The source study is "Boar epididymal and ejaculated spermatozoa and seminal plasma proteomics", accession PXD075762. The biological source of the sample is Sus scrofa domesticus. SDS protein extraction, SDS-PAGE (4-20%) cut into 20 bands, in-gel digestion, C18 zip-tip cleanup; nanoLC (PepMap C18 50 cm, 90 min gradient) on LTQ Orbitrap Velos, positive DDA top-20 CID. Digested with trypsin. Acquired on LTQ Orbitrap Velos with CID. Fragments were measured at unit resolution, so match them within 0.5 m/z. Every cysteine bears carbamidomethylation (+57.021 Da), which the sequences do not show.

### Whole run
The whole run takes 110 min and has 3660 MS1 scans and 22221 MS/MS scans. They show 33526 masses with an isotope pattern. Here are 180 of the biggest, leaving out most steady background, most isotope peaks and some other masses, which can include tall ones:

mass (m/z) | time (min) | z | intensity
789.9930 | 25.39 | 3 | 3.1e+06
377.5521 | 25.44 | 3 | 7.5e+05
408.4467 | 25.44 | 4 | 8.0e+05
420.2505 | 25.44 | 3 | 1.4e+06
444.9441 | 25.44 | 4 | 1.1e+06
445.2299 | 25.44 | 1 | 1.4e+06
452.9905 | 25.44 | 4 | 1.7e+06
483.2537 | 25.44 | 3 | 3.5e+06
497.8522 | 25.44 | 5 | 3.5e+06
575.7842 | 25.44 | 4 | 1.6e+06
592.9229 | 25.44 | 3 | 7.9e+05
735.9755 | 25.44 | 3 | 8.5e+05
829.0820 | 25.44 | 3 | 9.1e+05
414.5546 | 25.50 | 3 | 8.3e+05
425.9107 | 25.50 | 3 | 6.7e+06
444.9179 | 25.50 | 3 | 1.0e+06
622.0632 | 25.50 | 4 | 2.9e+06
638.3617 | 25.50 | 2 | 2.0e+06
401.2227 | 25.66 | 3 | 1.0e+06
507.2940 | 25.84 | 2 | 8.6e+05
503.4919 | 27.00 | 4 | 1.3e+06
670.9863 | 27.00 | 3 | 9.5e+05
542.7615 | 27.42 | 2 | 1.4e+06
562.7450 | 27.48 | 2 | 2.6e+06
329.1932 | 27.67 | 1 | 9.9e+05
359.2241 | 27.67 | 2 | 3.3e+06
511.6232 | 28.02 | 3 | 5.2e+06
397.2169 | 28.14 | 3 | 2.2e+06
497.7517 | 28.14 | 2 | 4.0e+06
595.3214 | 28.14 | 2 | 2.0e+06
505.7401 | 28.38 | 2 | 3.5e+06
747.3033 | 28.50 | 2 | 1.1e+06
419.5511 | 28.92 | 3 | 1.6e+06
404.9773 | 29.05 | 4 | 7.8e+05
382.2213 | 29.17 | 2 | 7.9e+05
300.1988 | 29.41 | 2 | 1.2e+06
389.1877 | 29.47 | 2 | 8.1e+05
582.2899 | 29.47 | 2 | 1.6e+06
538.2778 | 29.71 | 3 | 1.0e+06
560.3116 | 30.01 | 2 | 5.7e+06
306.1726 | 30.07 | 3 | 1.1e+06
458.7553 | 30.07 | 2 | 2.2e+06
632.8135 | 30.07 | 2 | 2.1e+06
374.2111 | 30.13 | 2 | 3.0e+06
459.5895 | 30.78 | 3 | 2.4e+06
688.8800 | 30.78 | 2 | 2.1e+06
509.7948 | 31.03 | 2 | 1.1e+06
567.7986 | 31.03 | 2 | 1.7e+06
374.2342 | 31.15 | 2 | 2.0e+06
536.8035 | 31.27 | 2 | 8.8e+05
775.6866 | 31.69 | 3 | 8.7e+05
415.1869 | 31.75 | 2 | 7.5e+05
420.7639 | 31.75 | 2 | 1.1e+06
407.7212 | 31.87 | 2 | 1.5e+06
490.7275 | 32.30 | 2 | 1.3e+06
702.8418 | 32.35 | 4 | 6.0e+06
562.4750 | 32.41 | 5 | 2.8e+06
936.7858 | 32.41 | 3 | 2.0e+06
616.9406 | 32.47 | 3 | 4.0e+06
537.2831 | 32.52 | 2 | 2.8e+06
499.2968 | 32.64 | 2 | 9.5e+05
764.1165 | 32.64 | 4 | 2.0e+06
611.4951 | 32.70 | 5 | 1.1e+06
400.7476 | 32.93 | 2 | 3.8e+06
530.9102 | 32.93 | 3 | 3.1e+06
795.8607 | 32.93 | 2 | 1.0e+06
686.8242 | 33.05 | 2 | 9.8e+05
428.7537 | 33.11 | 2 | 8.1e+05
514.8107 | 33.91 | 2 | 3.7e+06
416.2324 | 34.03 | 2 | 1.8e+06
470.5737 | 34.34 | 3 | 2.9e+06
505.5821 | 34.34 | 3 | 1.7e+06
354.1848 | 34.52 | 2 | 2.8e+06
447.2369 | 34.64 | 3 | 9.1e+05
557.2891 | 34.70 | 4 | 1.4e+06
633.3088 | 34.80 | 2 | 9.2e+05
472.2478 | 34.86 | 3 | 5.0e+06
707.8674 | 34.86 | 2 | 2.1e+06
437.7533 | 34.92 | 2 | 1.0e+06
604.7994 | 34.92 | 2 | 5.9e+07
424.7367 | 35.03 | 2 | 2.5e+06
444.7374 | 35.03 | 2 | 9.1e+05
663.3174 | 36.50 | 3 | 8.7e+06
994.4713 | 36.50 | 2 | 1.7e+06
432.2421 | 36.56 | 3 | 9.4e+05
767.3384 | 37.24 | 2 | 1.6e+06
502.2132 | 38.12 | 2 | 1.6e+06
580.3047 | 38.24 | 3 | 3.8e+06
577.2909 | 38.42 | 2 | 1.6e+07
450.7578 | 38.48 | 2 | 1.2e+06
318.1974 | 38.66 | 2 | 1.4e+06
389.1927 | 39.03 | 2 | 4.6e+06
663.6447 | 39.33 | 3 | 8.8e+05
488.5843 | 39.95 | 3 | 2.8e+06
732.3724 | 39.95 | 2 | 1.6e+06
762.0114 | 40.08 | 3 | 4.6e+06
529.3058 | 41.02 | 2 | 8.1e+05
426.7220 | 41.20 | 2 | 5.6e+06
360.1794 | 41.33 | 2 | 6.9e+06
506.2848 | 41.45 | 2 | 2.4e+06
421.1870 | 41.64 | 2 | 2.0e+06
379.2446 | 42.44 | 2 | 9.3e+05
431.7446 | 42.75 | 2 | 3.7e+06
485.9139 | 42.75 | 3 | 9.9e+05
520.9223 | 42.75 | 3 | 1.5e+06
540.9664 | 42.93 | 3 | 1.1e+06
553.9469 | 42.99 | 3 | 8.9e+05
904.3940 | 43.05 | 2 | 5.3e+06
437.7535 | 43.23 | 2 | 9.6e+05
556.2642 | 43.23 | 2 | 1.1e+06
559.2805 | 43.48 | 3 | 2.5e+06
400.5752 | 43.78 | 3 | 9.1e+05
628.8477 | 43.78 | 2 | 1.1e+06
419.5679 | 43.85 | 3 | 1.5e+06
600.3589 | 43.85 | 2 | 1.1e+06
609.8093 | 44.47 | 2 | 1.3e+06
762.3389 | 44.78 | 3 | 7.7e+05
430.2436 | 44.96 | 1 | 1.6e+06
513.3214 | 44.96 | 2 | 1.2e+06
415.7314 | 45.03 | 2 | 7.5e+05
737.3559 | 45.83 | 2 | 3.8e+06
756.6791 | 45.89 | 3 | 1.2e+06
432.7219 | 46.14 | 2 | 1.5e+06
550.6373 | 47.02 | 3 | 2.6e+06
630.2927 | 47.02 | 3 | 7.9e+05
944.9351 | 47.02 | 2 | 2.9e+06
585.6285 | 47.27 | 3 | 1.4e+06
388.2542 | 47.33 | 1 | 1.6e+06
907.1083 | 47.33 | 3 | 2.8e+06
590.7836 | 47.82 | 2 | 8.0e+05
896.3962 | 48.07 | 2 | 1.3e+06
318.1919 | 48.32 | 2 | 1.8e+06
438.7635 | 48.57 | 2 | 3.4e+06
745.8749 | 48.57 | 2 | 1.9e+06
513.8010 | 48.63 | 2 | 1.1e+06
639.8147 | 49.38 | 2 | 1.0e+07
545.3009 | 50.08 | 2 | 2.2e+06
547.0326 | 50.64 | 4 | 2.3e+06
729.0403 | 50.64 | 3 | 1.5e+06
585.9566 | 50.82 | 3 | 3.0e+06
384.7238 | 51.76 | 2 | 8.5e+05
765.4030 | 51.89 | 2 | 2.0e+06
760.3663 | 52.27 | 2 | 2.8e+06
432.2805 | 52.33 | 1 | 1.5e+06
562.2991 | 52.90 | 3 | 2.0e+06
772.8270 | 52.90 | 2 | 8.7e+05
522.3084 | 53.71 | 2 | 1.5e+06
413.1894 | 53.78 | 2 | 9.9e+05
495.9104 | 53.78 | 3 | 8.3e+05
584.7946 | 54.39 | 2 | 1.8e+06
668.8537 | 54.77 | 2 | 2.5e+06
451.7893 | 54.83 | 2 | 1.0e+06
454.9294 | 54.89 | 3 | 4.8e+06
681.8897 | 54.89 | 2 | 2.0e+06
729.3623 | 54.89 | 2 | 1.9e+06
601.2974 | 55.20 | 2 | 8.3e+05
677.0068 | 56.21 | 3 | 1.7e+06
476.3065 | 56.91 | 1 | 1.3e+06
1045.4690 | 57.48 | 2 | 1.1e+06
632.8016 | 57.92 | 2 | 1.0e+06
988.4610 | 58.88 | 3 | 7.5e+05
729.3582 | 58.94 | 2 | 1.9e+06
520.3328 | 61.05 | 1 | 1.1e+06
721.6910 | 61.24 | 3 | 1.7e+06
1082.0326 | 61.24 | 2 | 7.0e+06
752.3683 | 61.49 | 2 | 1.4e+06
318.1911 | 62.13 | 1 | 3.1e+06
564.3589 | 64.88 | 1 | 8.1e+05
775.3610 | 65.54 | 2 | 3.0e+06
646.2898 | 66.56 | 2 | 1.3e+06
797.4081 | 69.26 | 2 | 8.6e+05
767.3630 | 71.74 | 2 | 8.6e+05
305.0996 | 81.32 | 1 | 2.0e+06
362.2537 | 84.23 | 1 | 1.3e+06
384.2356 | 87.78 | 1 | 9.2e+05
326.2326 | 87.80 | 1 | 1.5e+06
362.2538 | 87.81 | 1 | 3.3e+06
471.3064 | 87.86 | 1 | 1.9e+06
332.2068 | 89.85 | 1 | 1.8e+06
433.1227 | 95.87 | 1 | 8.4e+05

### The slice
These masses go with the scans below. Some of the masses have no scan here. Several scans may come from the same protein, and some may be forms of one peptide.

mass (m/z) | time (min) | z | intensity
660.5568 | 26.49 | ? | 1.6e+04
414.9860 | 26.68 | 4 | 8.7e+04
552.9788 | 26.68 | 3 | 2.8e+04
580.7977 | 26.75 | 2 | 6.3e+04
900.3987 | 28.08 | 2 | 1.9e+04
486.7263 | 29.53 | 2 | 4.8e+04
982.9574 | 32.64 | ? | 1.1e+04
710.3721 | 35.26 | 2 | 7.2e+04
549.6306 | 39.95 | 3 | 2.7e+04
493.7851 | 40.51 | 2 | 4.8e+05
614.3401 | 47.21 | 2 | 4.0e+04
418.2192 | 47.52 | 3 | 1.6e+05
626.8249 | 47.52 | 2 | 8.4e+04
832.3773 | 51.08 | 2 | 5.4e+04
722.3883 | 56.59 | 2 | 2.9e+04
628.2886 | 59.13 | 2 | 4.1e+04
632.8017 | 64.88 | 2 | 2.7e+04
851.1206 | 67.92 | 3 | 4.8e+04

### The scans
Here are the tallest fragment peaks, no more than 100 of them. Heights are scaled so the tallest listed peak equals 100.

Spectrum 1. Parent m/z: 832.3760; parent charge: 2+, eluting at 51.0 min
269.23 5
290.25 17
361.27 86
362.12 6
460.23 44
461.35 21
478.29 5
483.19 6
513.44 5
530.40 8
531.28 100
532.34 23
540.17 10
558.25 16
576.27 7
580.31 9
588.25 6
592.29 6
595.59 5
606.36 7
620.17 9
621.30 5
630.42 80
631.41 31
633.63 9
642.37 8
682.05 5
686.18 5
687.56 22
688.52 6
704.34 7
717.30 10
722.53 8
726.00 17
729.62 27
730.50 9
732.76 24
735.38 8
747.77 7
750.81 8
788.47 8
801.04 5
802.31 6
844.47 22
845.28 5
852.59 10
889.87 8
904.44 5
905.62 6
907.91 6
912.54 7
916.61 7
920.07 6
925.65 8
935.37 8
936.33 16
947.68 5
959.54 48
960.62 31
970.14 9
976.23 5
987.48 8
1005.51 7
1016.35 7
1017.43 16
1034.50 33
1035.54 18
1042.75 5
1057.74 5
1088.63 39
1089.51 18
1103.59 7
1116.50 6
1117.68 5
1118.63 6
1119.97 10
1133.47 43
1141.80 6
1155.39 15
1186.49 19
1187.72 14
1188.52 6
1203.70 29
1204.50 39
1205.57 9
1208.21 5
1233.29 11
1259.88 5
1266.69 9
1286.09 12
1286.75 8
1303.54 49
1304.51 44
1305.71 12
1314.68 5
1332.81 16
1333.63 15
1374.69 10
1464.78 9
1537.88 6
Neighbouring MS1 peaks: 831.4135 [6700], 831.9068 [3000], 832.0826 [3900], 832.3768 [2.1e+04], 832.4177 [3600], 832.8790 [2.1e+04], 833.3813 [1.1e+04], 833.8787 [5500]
Assigned peaks:
mz,ion
290.25,y2+ +DR
361.27,y3+ +A
460.23,y4+ +V
531.28,y5+ +A
630.42,y6+ +V
729.62,y7+ +V
844.47,y8+ +D
959.54,y9+ +D
1088.63,y10+ +E
1203.70,y11+ +D
1332.81,y12+ +E
732.76,y13++ +M
576.27,b5+
935.37,b8+ +EDD
1034.50,b9+ +V
1133.47,b10+ +V
1204.50,b11+ +A
1303.54,b12+ +V
1374.69,b13+ +A
513.44,y5-H2O+
1314.68,y12-H2O+
558.25,b5-H2O+
802.31,b7-H2O+
1016.35,b9-H2O+
1186.49,b11-H2O+ or y11-NH3+
362.12,y3+ M+1
532.34,y5+ M+1
631.41,y6+ M+1
730.50,y7+ M+1
845.28,y8+ M+1
960.62,y9+ M+1
1035.54,b9+ M+1
1089.51,y10+ M+1
1205.57,b11+ M+1
1304.51,b12+ M+1
1333.63,y12+ M+1
Proposed peptide: VTMEDEDDVVAVADR
Reliability: near certain
Source protein: Protein MENT (C4H1orf56, A0A8D0XNL4)

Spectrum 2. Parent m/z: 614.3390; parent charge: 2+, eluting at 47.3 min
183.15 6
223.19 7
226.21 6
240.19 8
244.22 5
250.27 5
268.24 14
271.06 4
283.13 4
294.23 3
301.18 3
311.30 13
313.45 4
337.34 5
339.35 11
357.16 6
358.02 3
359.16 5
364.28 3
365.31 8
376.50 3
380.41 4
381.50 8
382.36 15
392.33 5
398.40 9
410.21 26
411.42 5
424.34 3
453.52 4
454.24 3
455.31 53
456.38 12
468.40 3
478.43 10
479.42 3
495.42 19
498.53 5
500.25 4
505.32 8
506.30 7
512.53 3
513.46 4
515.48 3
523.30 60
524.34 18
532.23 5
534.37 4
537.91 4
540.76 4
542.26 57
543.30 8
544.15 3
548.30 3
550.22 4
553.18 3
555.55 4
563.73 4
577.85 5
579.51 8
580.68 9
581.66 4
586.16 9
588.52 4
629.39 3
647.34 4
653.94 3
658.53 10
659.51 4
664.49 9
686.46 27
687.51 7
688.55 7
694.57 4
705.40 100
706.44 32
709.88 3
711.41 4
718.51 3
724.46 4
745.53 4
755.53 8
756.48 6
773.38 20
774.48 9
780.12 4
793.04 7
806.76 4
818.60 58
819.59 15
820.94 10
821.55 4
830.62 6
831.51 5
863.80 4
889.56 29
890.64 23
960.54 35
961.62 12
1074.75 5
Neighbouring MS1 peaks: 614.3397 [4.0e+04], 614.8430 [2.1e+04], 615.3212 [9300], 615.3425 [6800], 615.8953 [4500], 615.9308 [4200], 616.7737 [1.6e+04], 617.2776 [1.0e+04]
Assigned peaks:
mz,ion
244.22,y2+ +PK
301.18,y3+ +G
398.40,y4+ +P
455.31,y5+ +G
542.26,y6+ +S
705.40,y7+ +Y
818.60,y8+ +L
889.56,y9+ +A
960.54,y10+ +A
586.16,y12++ +PI
268.24,b3+ +GPI
339.35,b4+ +A
410.21,b5+ +A
523.30,b6+ +L
686.46,b7+ +Y
773.38,b8+ +S
830.62,b9+ +G
226.21,y2-H2O+
250.27,b3-H2O+
392.33,b5-H2O+
505.32,b6-H2O+
755.53,b8-H2O+
240.19,a3+
311.30,a4+
382.36,a5+
495.42,a6+
456.38,y5+ M+1
524.34,b6+ M+1
543.30,y6+ M+1
706.44,y7+ M+1
774.48,b8+ M+1
819.59,y8+ M+1
961.62,y10+ M+1
Proposed peptide: GPIAALYSGPGPK
Reliability: near certain
Source protein: Ciliary microtubule associated protein 1B (CIMAP1B, F1RXT6)

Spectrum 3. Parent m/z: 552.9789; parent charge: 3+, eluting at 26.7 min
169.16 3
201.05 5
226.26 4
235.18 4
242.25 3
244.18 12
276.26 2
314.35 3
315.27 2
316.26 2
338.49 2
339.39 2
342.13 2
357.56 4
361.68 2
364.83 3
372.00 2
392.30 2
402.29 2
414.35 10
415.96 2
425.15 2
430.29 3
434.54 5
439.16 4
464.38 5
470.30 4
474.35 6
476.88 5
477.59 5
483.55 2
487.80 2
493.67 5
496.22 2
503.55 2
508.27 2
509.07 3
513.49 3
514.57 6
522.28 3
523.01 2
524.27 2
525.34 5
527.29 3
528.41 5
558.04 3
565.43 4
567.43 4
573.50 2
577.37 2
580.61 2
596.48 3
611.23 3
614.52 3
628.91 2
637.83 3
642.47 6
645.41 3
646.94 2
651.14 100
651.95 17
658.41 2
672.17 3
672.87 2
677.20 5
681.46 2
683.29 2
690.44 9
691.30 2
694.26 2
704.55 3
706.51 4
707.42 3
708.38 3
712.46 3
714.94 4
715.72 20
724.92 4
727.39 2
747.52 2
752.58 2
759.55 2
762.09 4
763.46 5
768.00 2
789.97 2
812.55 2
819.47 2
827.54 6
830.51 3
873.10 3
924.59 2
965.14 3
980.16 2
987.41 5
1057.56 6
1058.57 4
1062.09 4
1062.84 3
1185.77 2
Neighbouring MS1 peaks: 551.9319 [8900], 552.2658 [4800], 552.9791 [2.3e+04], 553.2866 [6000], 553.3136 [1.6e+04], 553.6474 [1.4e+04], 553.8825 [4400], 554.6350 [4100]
Assigned peaks:
mz,ion
244.18,y2+ +PK
414.35,y4+ +VA
690.44,y6+ +YL
827.54,y7+ +H
651.14,y12++
714.94,y13++ +K
525.34,b5+
596.48,b6+ +A
830.51,b8+ +PH
691.30,y6+ M+1
Proposed peptide: DIKPAAPHHYLVAPK
Reliability: near certain
Source protein: Adenosine 5'-monophosphoramidase HINT3 (HINT3, A0A8D0JUM2)

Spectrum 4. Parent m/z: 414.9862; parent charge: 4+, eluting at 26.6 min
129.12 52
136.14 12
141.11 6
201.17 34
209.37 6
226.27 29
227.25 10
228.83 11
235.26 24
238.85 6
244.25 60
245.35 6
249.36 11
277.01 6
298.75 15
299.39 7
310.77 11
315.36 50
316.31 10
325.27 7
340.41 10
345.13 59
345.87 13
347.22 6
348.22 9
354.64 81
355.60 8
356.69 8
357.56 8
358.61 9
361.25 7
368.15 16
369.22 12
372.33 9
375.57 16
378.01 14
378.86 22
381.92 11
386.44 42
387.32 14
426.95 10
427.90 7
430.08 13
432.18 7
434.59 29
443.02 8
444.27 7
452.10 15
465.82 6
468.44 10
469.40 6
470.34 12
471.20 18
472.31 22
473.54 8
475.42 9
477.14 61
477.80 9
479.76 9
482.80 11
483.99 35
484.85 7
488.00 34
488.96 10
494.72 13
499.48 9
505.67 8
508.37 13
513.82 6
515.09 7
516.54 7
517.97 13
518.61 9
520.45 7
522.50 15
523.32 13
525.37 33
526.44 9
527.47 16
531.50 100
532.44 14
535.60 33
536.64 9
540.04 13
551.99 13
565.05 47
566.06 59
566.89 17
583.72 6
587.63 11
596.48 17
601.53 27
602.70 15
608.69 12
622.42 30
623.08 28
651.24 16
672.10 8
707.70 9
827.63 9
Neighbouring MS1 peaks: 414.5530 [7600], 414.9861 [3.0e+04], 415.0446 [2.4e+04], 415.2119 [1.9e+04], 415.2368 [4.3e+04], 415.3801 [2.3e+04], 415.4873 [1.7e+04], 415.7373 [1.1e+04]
Same neutral mass as scan 3, at another charge and at about the same time. The peaks in common include that scan's b5+, b6+, y2+, y7+ and y12++.
Assigned peaks:
mz,ion
244.25,y2+ +PK
315.36,y3+ +A
527.47,y5+ +LV
827.63,y7+ +HY
482.80,y8++ +H
531.50,y9++ +P
354.64,y9+++
651.24,y12++ +PAA
477.14,y13+++ +K
525.37,b5+
596.48,b6+ +A
347.22,b7++ +P
566.06,b10++ +HHY
622.42,b11++ +L
672.10,b12++ +V
707.70,b13++ +A
129.12,y1-H2O+
226.27,y2-H2O+
508.37,b5-NH3+
201.17,a2+
136.14,imm Y
526.44,b5+ M+1
Proposed peptide: DIKPAAPHHYLVAPK
Reliability: near certain
Source protein: Adenosine 5'-monophosphoramidase HINT3 (HINT3, A0A8D0JUM2)

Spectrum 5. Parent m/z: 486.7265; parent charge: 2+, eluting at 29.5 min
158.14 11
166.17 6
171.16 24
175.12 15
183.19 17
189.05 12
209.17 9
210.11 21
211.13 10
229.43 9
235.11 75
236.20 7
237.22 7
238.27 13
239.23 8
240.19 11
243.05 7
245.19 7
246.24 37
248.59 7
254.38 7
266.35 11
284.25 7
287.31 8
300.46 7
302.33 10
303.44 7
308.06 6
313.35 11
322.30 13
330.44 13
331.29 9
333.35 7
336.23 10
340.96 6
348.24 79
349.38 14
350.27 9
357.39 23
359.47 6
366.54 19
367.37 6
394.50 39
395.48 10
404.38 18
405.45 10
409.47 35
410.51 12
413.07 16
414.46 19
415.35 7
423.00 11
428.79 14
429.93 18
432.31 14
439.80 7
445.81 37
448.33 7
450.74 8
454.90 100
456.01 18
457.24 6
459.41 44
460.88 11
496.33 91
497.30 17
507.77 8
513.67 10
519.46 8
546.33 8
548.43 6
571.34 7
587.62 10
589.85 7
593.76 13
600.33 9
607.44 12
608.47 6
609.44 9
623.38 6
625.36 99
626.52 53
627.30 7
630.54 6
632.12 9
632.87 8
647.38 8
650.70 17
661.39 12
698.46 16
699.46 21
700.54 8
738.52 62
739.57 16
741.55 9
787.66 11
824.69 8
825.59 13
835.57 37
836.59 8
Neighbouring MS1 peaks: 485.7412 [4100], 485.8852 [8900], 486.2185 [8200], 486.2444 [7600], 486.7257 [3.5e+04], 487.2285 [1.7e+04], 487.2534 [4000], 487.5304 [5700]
Assigned peaks:
mz,ion
175.12,y1+ +R
246.24,y2+ +A
409.47,y3+ +Y
496.33,y4+ +S
625.36,y5+ +E
313.35,y5++
738.52,y6+ +L
825.59,y7+ +S
235.11,b2+ +M[Oxidation]S
348.24,b3+ +L
158.14,y1-NH3+
546.33,b5-H2O+
410.51,y3+ M+1
497.30,y4+ M+1
626.52,y5+ M+1
739.57,y6+ M+1
Proposed peptide: M[Oxidation]SLESYAR
Reliability: near certain
Source protein: IQ motif containing F5 (LOC100620512, A0A4X1SEM2)

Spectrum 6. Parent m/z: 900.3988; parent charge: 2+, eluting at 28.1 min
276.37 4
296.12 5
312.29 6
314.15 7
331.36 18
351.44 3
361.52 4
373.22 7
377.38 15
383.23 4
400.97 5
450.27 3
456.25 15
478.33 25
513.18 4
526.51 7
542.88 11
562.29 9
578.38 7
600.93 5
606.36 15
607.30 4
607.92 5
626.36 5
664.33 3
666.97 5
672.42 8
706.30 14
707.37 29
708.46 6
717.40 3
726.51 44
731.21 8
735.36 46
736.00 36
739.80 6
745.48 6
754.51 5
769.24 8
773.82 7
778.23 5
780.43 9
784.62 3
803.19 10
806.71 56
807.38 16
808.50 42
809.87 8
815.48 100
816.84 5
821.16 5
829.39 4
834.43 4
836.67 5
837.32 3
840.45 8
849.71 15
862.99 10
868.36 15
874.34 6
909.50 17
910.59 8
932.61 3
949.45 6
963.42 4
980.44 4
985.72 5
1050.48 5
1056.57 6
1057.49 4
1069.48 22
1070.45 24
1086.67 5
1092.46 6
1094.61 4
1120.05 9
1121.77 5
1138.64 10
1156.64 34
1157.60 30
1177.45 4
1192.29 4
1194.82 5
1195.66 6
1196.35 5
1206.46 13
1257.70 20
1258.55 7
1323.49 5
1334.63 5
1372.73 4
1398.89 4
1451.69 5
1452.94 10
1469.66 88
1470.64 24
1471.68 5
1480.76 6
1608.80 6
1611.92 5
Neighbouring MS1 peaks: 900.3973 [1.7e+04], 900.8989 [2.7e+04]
Assigned peaks:
mz,ion
276.37,y2+ +TR
377.38,y3+ +T
478.33,y4+ +T
606.36,y5+ +Q
707.37,y6+ +T
808.50,y7+ +T
909.50,y8+ +T
1069.48,y9+ +C
1156.64,y10+ +S
1257.70,y11+ +T
1372.73,y12+ +D
1469.66,y13+ +P
735.36,y13++
815.48,y14++ +C
331.36,b3+ +GLC
731.21,b7+
1138.64,y10-H2O+
1451.69,y13-H2O+
726.51,y13-H2O++
862.99,y15-H2O++
626.36,b6-H2O+
1608.80,b15-NH3+
607.30,y5+ M+1
708.46,y6+ M+1
910.59,y8+ M+1
1157.60,y10+ M+1
1258.55,y11+ M+1
1470.64,y13+ M+1
Proposed peptide: GLCPDTSCTTTQTTTR
Reliability: near certain
Source protein: Protein MENT (C4H1orf56, A0A8D0XNL4)

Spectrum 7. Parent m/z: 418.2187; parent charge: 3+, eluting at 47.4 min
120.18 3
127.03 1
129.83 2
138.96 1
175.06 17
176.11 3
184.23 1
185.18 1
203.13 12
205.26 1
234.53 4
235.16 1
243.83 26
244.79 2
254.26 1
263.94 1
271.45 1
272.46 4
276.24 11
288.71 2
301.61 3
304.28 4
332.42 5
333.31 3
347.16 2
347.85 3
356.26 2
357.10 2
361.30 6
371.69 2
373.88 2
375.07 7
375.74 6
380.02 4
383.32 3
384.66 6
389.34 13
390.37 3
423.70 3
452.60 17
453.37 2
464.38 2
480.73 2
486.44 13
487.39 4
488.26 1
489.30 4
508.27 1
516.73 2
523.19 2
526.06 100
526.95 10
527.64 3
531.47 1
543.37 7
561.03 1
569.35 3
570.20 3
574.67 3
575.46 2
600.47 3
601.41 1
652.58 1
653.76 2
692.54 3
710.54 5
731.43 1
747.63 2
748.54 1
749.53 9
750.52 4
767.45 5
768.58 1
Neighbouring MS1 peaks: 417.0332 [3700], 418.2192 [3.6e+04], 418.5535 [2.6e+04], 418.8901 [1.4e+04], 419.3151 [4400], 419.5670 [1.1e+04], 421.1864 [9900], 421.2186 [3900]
Assigned peaks:
mz,ion
276.24,y2+ +TR
389.34,y3+ +L
486.44,y4+ +P
243.83,y4++
543.37,y5+ +G
600.47,y6+ +G
452.60,y8++ +RF
526.06,y9++ +F
569.35,y10++ +S
203.13,b2+ +DS
710.54,b6+
767.45,b7+ +G
175.06,y1+ or a2+
120.18,imm F
390.37,y3+ M+1
487.39,y4+ M+1
601.41,y6+ M+1
768.58,b7+ M+1
Proposed peptide: DSFRFGGPLTR
Reliability: near certain
Source protein: Protein MENT (C4H1orf56, A0A8D0XNL4)

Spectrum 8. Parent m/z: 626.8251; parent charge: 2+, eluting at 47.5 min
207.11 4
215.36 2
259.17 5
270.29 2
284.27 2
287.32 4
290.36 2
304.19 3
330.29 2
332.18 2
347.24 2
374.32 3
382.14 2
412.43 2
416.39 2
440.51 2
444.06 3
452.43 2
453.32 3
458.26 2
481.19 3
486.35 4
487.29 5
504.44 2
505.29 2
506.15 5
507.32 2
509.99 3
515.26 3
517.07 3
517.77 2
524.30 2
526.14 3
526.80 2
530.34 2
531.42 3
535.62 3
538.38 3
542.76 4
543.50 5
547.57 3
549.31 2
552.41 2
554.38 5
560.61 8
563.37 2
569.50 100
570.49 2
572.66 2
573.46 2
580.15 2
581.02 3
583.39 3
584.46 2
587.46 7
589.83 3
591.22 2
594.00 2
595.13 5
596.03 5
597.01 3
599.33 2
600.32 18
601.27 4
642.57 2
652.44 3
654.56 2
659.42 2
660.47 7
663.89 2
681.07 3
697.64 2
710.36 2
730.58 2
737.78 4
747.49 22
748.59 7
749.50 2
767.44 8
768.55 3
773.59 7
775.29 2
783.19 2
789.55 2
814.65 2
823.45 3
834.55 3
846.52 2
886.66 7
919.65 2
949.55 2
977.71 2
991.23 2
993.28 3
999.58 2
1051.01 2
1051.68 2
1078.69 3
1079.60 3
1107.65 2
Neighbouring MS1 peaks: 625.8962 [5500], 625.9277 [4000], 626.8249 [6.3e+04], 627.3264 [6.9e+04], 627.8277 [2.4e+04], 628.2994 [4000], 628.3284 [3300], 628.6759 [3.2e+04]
Same neutral mass as scan 7, at another charge and at about the same time. Recurring here: scan 7's b7+, y4+, y5+, y6+ and y10++.
Assigned peaks:
mz,ion
486.35,y4+
543.50,y5+ +G
600.32,y6+ +G
747.49,y7+ +F
569.50,y10++ +SFR
506.15,b4+
767.44,b7+ +FGG
1078.69,b10+ +PLT
259.17,y2-NH3+
583.39,y6-NH3+
560.61,y10-H2O++
332.18,b3-H2O+
846.52,b8-H2O+
507.32,b4+ M+1
601.27,y6+ M+1
748.59,y7+ M+1
768.55,b7+ M+1
Proposed peptide: DSFRFGGPLTR
Reliability: near certain
Source protein: Protein MENT (C4H1orf56, A0A8D0XNL4)

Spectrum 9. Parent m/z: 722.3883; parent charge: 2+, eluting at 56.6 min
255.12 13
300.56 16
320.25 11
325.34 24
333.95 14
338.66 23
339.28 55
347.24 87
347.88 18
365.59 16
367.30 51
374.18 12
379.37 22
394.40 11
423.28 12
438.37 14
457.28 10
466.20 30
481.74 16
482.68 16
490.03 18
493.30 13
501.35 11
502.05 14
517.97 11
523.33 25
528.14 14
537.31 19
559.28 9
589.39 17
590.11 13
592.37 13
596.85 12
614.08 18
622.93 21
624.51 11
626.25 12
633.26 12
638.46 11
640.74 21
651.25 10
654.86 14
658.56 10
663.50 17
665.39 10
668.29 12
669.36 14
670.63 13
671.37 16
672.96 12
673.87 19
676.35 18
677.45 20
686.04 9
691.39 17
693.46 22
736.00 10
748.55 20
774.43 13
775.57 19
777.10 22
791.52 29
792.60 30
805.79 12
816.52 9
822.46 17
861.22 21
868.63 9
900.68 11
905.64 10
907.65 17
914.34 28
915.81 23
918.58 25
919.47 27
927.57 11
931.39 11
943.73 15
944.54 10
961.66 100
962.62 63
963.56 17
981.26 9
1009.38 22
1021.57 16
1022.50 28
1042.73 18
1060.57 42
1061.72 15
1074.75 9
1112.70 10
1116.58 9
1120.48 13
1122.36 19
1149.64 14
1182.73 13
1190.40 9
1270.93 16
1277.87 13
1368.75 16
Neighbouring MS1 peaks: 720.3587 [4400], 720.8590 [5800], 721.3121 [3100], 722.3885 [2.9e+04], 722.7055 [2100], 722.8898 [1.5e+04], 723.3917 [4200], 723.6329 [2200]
Assigned peaks:
mz,ion
423.28,y3+ +TFR
537.31,y4+ +N
693.46,y5+ +R
490.03,y8++ +GLD
367.30,b4+
466.20,b5+ +V
523.33,b6+ +G
907.65,b9+ +LDR
1021.57,b10+ +N
1060.57,y9-NH3+
339.28,a4+
438.37,a5+
1061.72,y9-NH3+ M+1
Proposed peptide: [Gln->pyro-Glu]-QGVVVGLDRNTFR
Reliability: very likely
Source protein: Calaxin (A0A8D0UXI4)

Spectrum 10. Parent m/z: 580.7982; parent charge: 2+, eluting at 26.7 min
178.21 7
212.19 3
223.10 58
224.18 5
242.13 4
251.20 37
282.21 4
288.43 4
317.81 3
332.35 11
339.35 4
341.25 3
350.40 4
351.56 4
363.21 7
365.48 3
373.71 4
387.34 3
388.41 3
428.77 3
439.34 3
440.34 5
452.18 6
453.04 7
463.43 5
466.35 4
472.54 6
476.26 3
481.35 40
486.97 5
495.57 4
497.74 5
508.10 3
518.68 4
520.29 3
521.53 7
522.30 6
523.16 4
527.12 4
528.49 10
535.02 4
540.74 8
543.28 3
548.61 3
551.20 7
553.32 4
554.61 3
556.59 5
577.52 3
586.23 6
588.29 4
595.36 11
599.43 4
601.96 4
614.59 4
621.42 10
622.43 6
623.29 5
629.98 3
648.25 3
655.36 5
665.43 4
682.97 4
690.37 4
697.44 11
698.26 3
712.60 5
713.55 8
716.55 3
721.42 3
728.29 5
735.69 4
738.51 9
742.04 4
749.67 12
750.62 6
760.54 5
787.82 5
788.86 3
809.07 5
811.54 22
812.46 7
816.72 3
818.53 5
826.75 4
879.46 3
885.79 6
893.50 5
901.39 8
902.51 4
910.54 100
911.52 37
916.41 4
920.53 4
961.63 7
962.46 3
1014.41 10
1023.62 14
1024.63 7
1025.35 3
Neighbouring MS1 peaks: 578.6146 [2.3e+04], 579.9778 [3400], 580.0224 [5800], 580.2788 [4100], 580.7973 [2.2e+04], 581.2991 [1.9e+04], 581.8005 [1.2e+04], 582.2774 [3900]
Assigned peaks:
mz,ion
697.44,y5+
811.54,y6+ +N
910.54,y7+ +V
1023.62,y8+ +I
251.20,b2+ +HI
350.40,b3+ +V
738.51,b6+ +NCN
901.39,b7+ +Y
1014.41,b8+ +L
332.35,b3-H2O+
721.42,b6-NH3+
223.10,a2+
698.26,y5+ M+1
812.46,y6+ M+1
902.51,b7+ M+1
911.52,y7+ M+1
1024.63,y8+ M+1
Proposed peptide: HIVNCNYLK
Reliability: near certain
Source protein: Adenosine 5'-monophosphoramidase HINT3 (HINT3, A0A8D0JUM2)

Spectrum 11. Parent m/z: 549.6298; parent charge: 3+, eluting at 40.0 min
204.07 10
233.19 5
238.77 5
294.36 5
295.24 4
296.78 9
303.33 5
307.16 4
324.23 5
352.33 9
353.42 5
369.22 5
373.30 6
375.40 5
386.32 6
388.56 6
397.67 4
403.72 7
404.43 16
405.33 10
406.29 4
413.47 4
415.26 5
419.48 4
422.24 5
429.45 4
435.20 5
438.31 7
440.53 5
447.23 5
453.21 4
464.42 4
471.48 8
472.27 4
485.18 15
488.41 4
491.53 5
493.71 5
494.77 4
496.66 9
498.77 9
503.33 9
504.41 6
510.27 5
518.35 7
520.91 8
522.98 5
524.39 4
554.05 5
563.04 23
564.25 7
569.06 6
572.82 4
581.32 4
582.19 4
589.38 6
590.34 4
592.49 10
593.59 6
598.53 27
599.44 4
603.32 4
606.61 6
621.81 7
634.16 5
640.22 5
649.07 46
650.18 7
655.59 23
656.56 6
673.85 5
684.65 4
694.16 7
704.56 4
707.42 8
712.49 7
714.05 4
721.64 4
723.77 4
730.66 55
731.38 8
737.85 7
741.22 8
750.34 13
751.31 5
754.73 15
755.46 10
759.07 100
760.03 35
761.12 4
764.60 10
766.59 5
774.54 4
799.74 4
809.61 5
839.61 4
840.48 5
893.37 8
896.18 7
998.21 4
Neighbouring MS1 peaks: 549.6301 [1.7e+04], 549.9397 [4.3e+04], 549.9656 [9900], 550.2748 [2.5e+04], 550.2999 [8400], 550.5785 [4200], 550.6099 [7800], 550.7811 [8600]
Assigned peaks:
mz,ion
204.07,y2+ +GK
303.33,y3+ +V
404.43,y4+ +T
503.33,y5+ +V
764.60,y7+ +NM[Oxidation]
893.37,y8+ +E
496.66,y9++ +V
485.18,b4+
655.59,b6+ +GL
754.73,b7+ +V
656.56,b6+ M+1
Proposed peptide: KDQIGLVENM[Oxidation]VTVGK
Reliability: near certain
Source protein: Adenosine 5'-monophosphoramidase HINT3 (HINT3, A0A8D0JUM2)

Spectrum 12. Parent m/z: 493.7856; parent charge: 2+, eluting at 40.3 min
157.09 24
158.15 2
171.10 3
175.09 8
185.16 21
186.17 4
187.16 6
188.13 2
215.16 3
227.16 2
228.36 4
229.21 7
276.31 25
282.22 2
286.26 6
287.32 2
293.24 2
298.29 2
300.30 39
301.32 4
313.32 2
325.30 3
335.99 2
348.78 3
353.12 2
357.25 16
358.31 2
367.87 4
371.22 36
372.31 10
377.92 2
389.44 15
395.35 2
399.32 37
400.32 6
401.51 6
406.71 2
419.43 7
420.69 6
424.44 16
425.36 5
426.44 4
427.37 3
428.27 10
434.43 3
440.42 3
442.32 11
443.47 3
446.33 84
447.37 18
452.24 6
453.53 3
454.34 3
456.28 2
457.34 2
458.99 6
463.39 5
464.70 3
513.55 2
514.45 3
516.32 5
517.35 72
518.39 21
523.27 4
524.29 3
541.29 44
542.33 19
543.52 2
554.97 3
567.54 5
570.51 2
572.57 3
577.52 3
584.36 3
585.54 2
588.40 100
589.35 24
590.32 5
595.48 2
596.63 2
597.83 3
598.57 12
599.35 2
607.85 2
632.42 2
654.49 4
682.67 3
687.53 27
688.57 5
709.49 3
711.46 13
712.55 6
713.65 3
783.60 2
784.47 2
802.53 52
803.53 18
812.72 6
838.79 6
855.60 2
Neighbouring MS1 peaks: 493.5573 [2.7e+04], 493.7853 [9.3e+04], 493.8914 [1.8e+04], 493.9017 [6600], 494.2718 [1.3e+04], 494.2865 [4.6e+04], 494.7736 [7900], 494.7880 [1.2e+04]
Assigned peaks:
mz,ion
175.09,y1+ +R
276.31,y2+ +T
389.44,y3+ +I
446.33,y4+ +G
517.35,y5+ +A
588.40,y6+ +A
687.53,y7+ +V
802.53,y8+ +D
185.16,b2+ +AL
300.30,b3+ +D
399.32,b4+ +V
541.29,b6+ +AA
711.46,b8+ +GI
428.27,y4-H2O+
282.22,b3-H2O+
442.32,a5+
157.09,y1-H2O+ or a2+
371.22,a4+ or y3-H2O+
400.32,b4+ M+1
447.37,y4+ M+1
518.39,y5+ M+1
542.33,b6+ M+1
589.35,y6+ M+1
688.57,y7+ M+1
712.55,b8+ M+1
803.53,y8+ M+1
Proposed peptide: ALDVAAGITR
Reliability: near certain
Source protein: Receptor expression-enhancing protein 6 (REEP6, A0A8D0W8W5)

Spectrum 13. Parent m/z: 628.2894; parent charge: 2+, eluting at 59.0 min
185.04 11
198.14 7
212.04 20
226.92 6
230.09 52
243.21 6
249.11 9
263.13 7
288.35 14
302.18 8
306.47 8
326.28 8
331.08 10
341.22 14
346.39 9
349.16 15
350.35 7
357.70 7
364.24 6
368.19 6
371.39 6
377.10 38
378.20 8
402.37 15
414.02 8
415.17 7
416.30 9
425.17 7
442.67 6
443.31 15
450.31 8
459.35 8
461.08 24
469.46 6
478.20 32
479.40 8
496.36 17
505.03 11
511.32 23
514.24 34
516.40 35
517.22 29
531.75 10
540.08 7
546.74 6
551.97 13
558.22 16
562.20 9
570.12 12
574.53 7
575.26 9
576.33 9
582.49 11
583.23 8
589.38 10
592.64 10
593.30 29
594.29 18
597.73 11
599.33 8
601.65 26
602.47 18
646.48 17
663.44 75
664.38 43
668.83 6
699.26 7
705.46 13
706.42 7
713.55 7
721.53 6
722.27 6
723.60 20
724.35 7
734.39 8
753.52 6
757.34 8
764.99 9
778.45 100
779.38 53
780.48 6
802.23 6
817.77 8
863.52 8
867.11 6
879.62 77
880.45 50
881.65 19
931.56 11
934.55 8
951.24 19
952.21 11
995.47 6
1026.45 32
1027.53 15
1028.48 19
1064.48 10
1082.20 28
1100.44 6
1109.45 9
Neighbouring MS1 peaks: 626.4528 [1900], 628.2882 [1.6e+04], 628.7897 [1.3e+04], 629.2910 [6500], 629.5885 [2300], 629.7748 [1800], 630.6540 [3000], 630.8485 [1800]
Assigned peaks:
mz,ion
288.35,y2+ +IR
402.37,y3+ +N
516.40,y4+ +N
663.44,y5+ +F
778.45,y6+ +D
879.62,y7+ +T
1026.45,y8+ +F
514.24,y8++
230.09,b2+ +NN[Deamidated]
377.10,b3+ +F
478.20,b4+ +T
593.30,b5+ +D
212.04,b2-H2O+
575.26,b5-H2O+
722.27,b6-H2O+
1064.48,b9-NH3+
349.16,a3+
450.31,a4+
378.20,b3+ M+1
779.38,y6+ M+1
880.45,y7+ M+1
1027.53,y8+ M+1
Proposed peptide: NN[Deamidated]FTDFNNIR
Reliability: toss-up
Other possibilities: N[Deamidated]NFTDFNNIR (toss-up)
The site of the modification is ambiguous.
Source protein: Adenosine 5'-monophosphoramidase HINT3 (HINT3, A0A8D0JUM2)

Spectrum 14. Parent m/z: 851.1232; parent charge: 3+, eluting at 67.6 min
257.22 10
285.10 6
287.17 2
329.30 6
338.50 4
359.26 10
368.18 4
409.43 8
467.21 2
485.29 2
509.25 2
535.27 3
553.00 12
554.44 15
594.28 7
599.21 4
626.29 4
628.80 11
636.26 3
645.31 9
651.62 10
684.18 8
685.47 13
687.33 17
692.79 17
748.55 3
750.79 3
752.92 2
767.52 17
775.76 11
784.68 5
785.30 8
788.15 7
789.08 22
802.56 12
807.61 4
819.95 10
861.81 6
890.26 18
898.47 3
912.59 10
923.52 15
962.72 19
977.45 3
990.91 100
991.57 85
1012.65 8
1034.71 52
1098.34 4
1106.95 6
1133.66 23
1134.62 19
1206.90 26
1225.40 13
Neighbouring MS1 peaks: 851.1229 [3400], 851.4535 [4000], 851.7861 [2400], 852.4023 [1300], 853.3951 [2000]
Assigned peaks: none
Proposed peptide: unknown

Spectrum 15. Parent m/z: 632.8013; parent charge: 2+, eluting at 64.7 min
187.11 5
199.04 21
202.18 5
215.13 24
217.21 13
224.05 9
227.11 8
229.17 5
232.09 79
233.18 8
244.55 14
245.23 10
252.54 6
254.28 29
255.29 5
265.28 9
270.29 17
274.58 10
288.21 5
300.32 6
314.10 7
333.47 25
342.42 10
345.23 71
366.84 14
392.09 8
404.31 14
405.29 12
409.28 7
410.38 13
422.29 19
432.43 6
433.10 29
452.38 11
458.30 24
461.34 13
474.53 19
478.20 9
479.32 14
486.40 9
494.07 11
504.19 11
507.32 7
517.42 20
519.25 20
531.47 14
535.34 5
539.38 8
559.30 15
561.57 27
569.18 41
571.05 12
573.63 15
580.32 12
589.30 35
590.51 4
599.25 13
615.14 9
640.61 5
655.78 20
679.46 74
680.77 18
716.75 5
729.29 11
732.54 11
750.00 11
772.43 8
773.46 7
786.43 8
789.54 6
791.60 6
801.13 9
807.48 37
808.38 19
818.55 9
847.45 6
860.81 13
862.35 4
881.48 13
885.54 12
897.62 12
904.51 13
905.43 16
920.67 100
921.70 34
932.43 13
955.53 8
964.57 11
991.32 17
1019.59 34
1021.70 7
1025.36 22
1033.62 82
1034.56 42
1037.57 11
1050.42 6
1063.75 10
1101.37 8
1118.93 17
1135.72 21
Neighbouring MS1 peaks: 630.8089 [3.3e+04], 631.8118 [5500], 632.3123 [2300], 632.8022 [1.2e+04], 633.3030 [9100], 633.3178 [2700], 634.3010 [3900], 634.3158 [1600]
Assigned peaks:
mz,ion
333.47,y2+ +WK
519.25,y3+ +W
679.46,y4+ +C
807.48,y5+ +Q
404.31,y5++
920.67,y6+ +I
1033.62,y7+ +I
517.42,y7++
232.09,b2+ +AC
345.23,b3+ +I
458.30,b4+ +I
932.43,b7+ +QCW
729.29,b6-NH3+
808.38,y5+ M+1
921.70,y6+ M+1
1034.56,y7+ M+1
Proposed peptide: ACIIQCWWK
Reliability: near certain
Source protein: IQ motif containing F5 (LOC100620512, A0A4X1SEM2)

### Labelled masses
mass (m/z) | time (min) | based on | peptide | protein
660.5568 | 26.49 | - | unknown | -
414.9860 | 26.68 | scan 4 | DIKPAAPHHYLVAPK | HINT3
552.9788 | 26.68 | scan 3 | DIKPAAPHHYLVAPK | HINT3
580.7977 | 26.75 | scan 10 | HIVNCNYLK | HINT3
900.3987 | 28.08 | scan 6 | GLCPDTSCTTTQTTTR | C4H1orf56
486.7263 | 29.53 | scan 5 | M[Oxidation]SLESYAR | IQ motif containing F5 (A0A4X1SEM2)
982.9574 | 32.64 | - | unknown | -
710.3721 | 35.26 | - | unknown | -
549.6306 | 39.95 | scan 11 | KDQIGLVENM[Oxidation]VTVGK | HINT3
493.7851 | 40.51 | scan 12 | ALDVAAGITR | REEP6
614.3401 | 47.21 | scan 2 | GPIAALYSGPGPK | CIMAP1B
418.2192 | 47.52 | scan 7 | DSFRFGGPLTR | C4H1orf56
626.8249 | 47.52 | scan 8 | DSFRFGGPLTR | C4H1orf56
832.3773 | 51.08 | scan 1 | VTMEDEDDVVAVADR | C4H1orf56
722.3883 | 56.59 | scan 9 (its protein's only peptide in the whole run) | [Gln->pyro-Glu]-QGVVVGLDRNTFR | Calaxin (A0A8D0UXI4) (rests on one peptide)
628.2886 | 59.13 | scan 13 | NN[Deamidated]FTDFNNIR (site uncertain) | HINT3
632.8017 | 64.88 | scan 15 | ACIIQCWWK | IQ motif containing F5 (A0A4X1SEM2)
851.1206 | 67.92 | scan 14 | unknown | -

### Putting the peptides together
- Scans 1, 6, 7 and 8: 3 peptides of Protein MENT (C4H1orf56, A0A8D0XNL4). These scans cover residues 36-46, 62-76 and 266-281 of its 349 residues.
- Scans 3, 4, 10, 11 and 13: 4 peptides of Adenosine 5'-monophosphoramidase HINT3 (HINT3, A0A8D0JUM2). These scans cover residues 76-90, 92-115 and 121-130 of its 182 residues.
- Scans 5 and 15: 2 peptides of IQ motif containing F5 (LOC100620512, A0A4X1SEM2). These scans cover residues 39-47 and 60-67 of its 149 residues.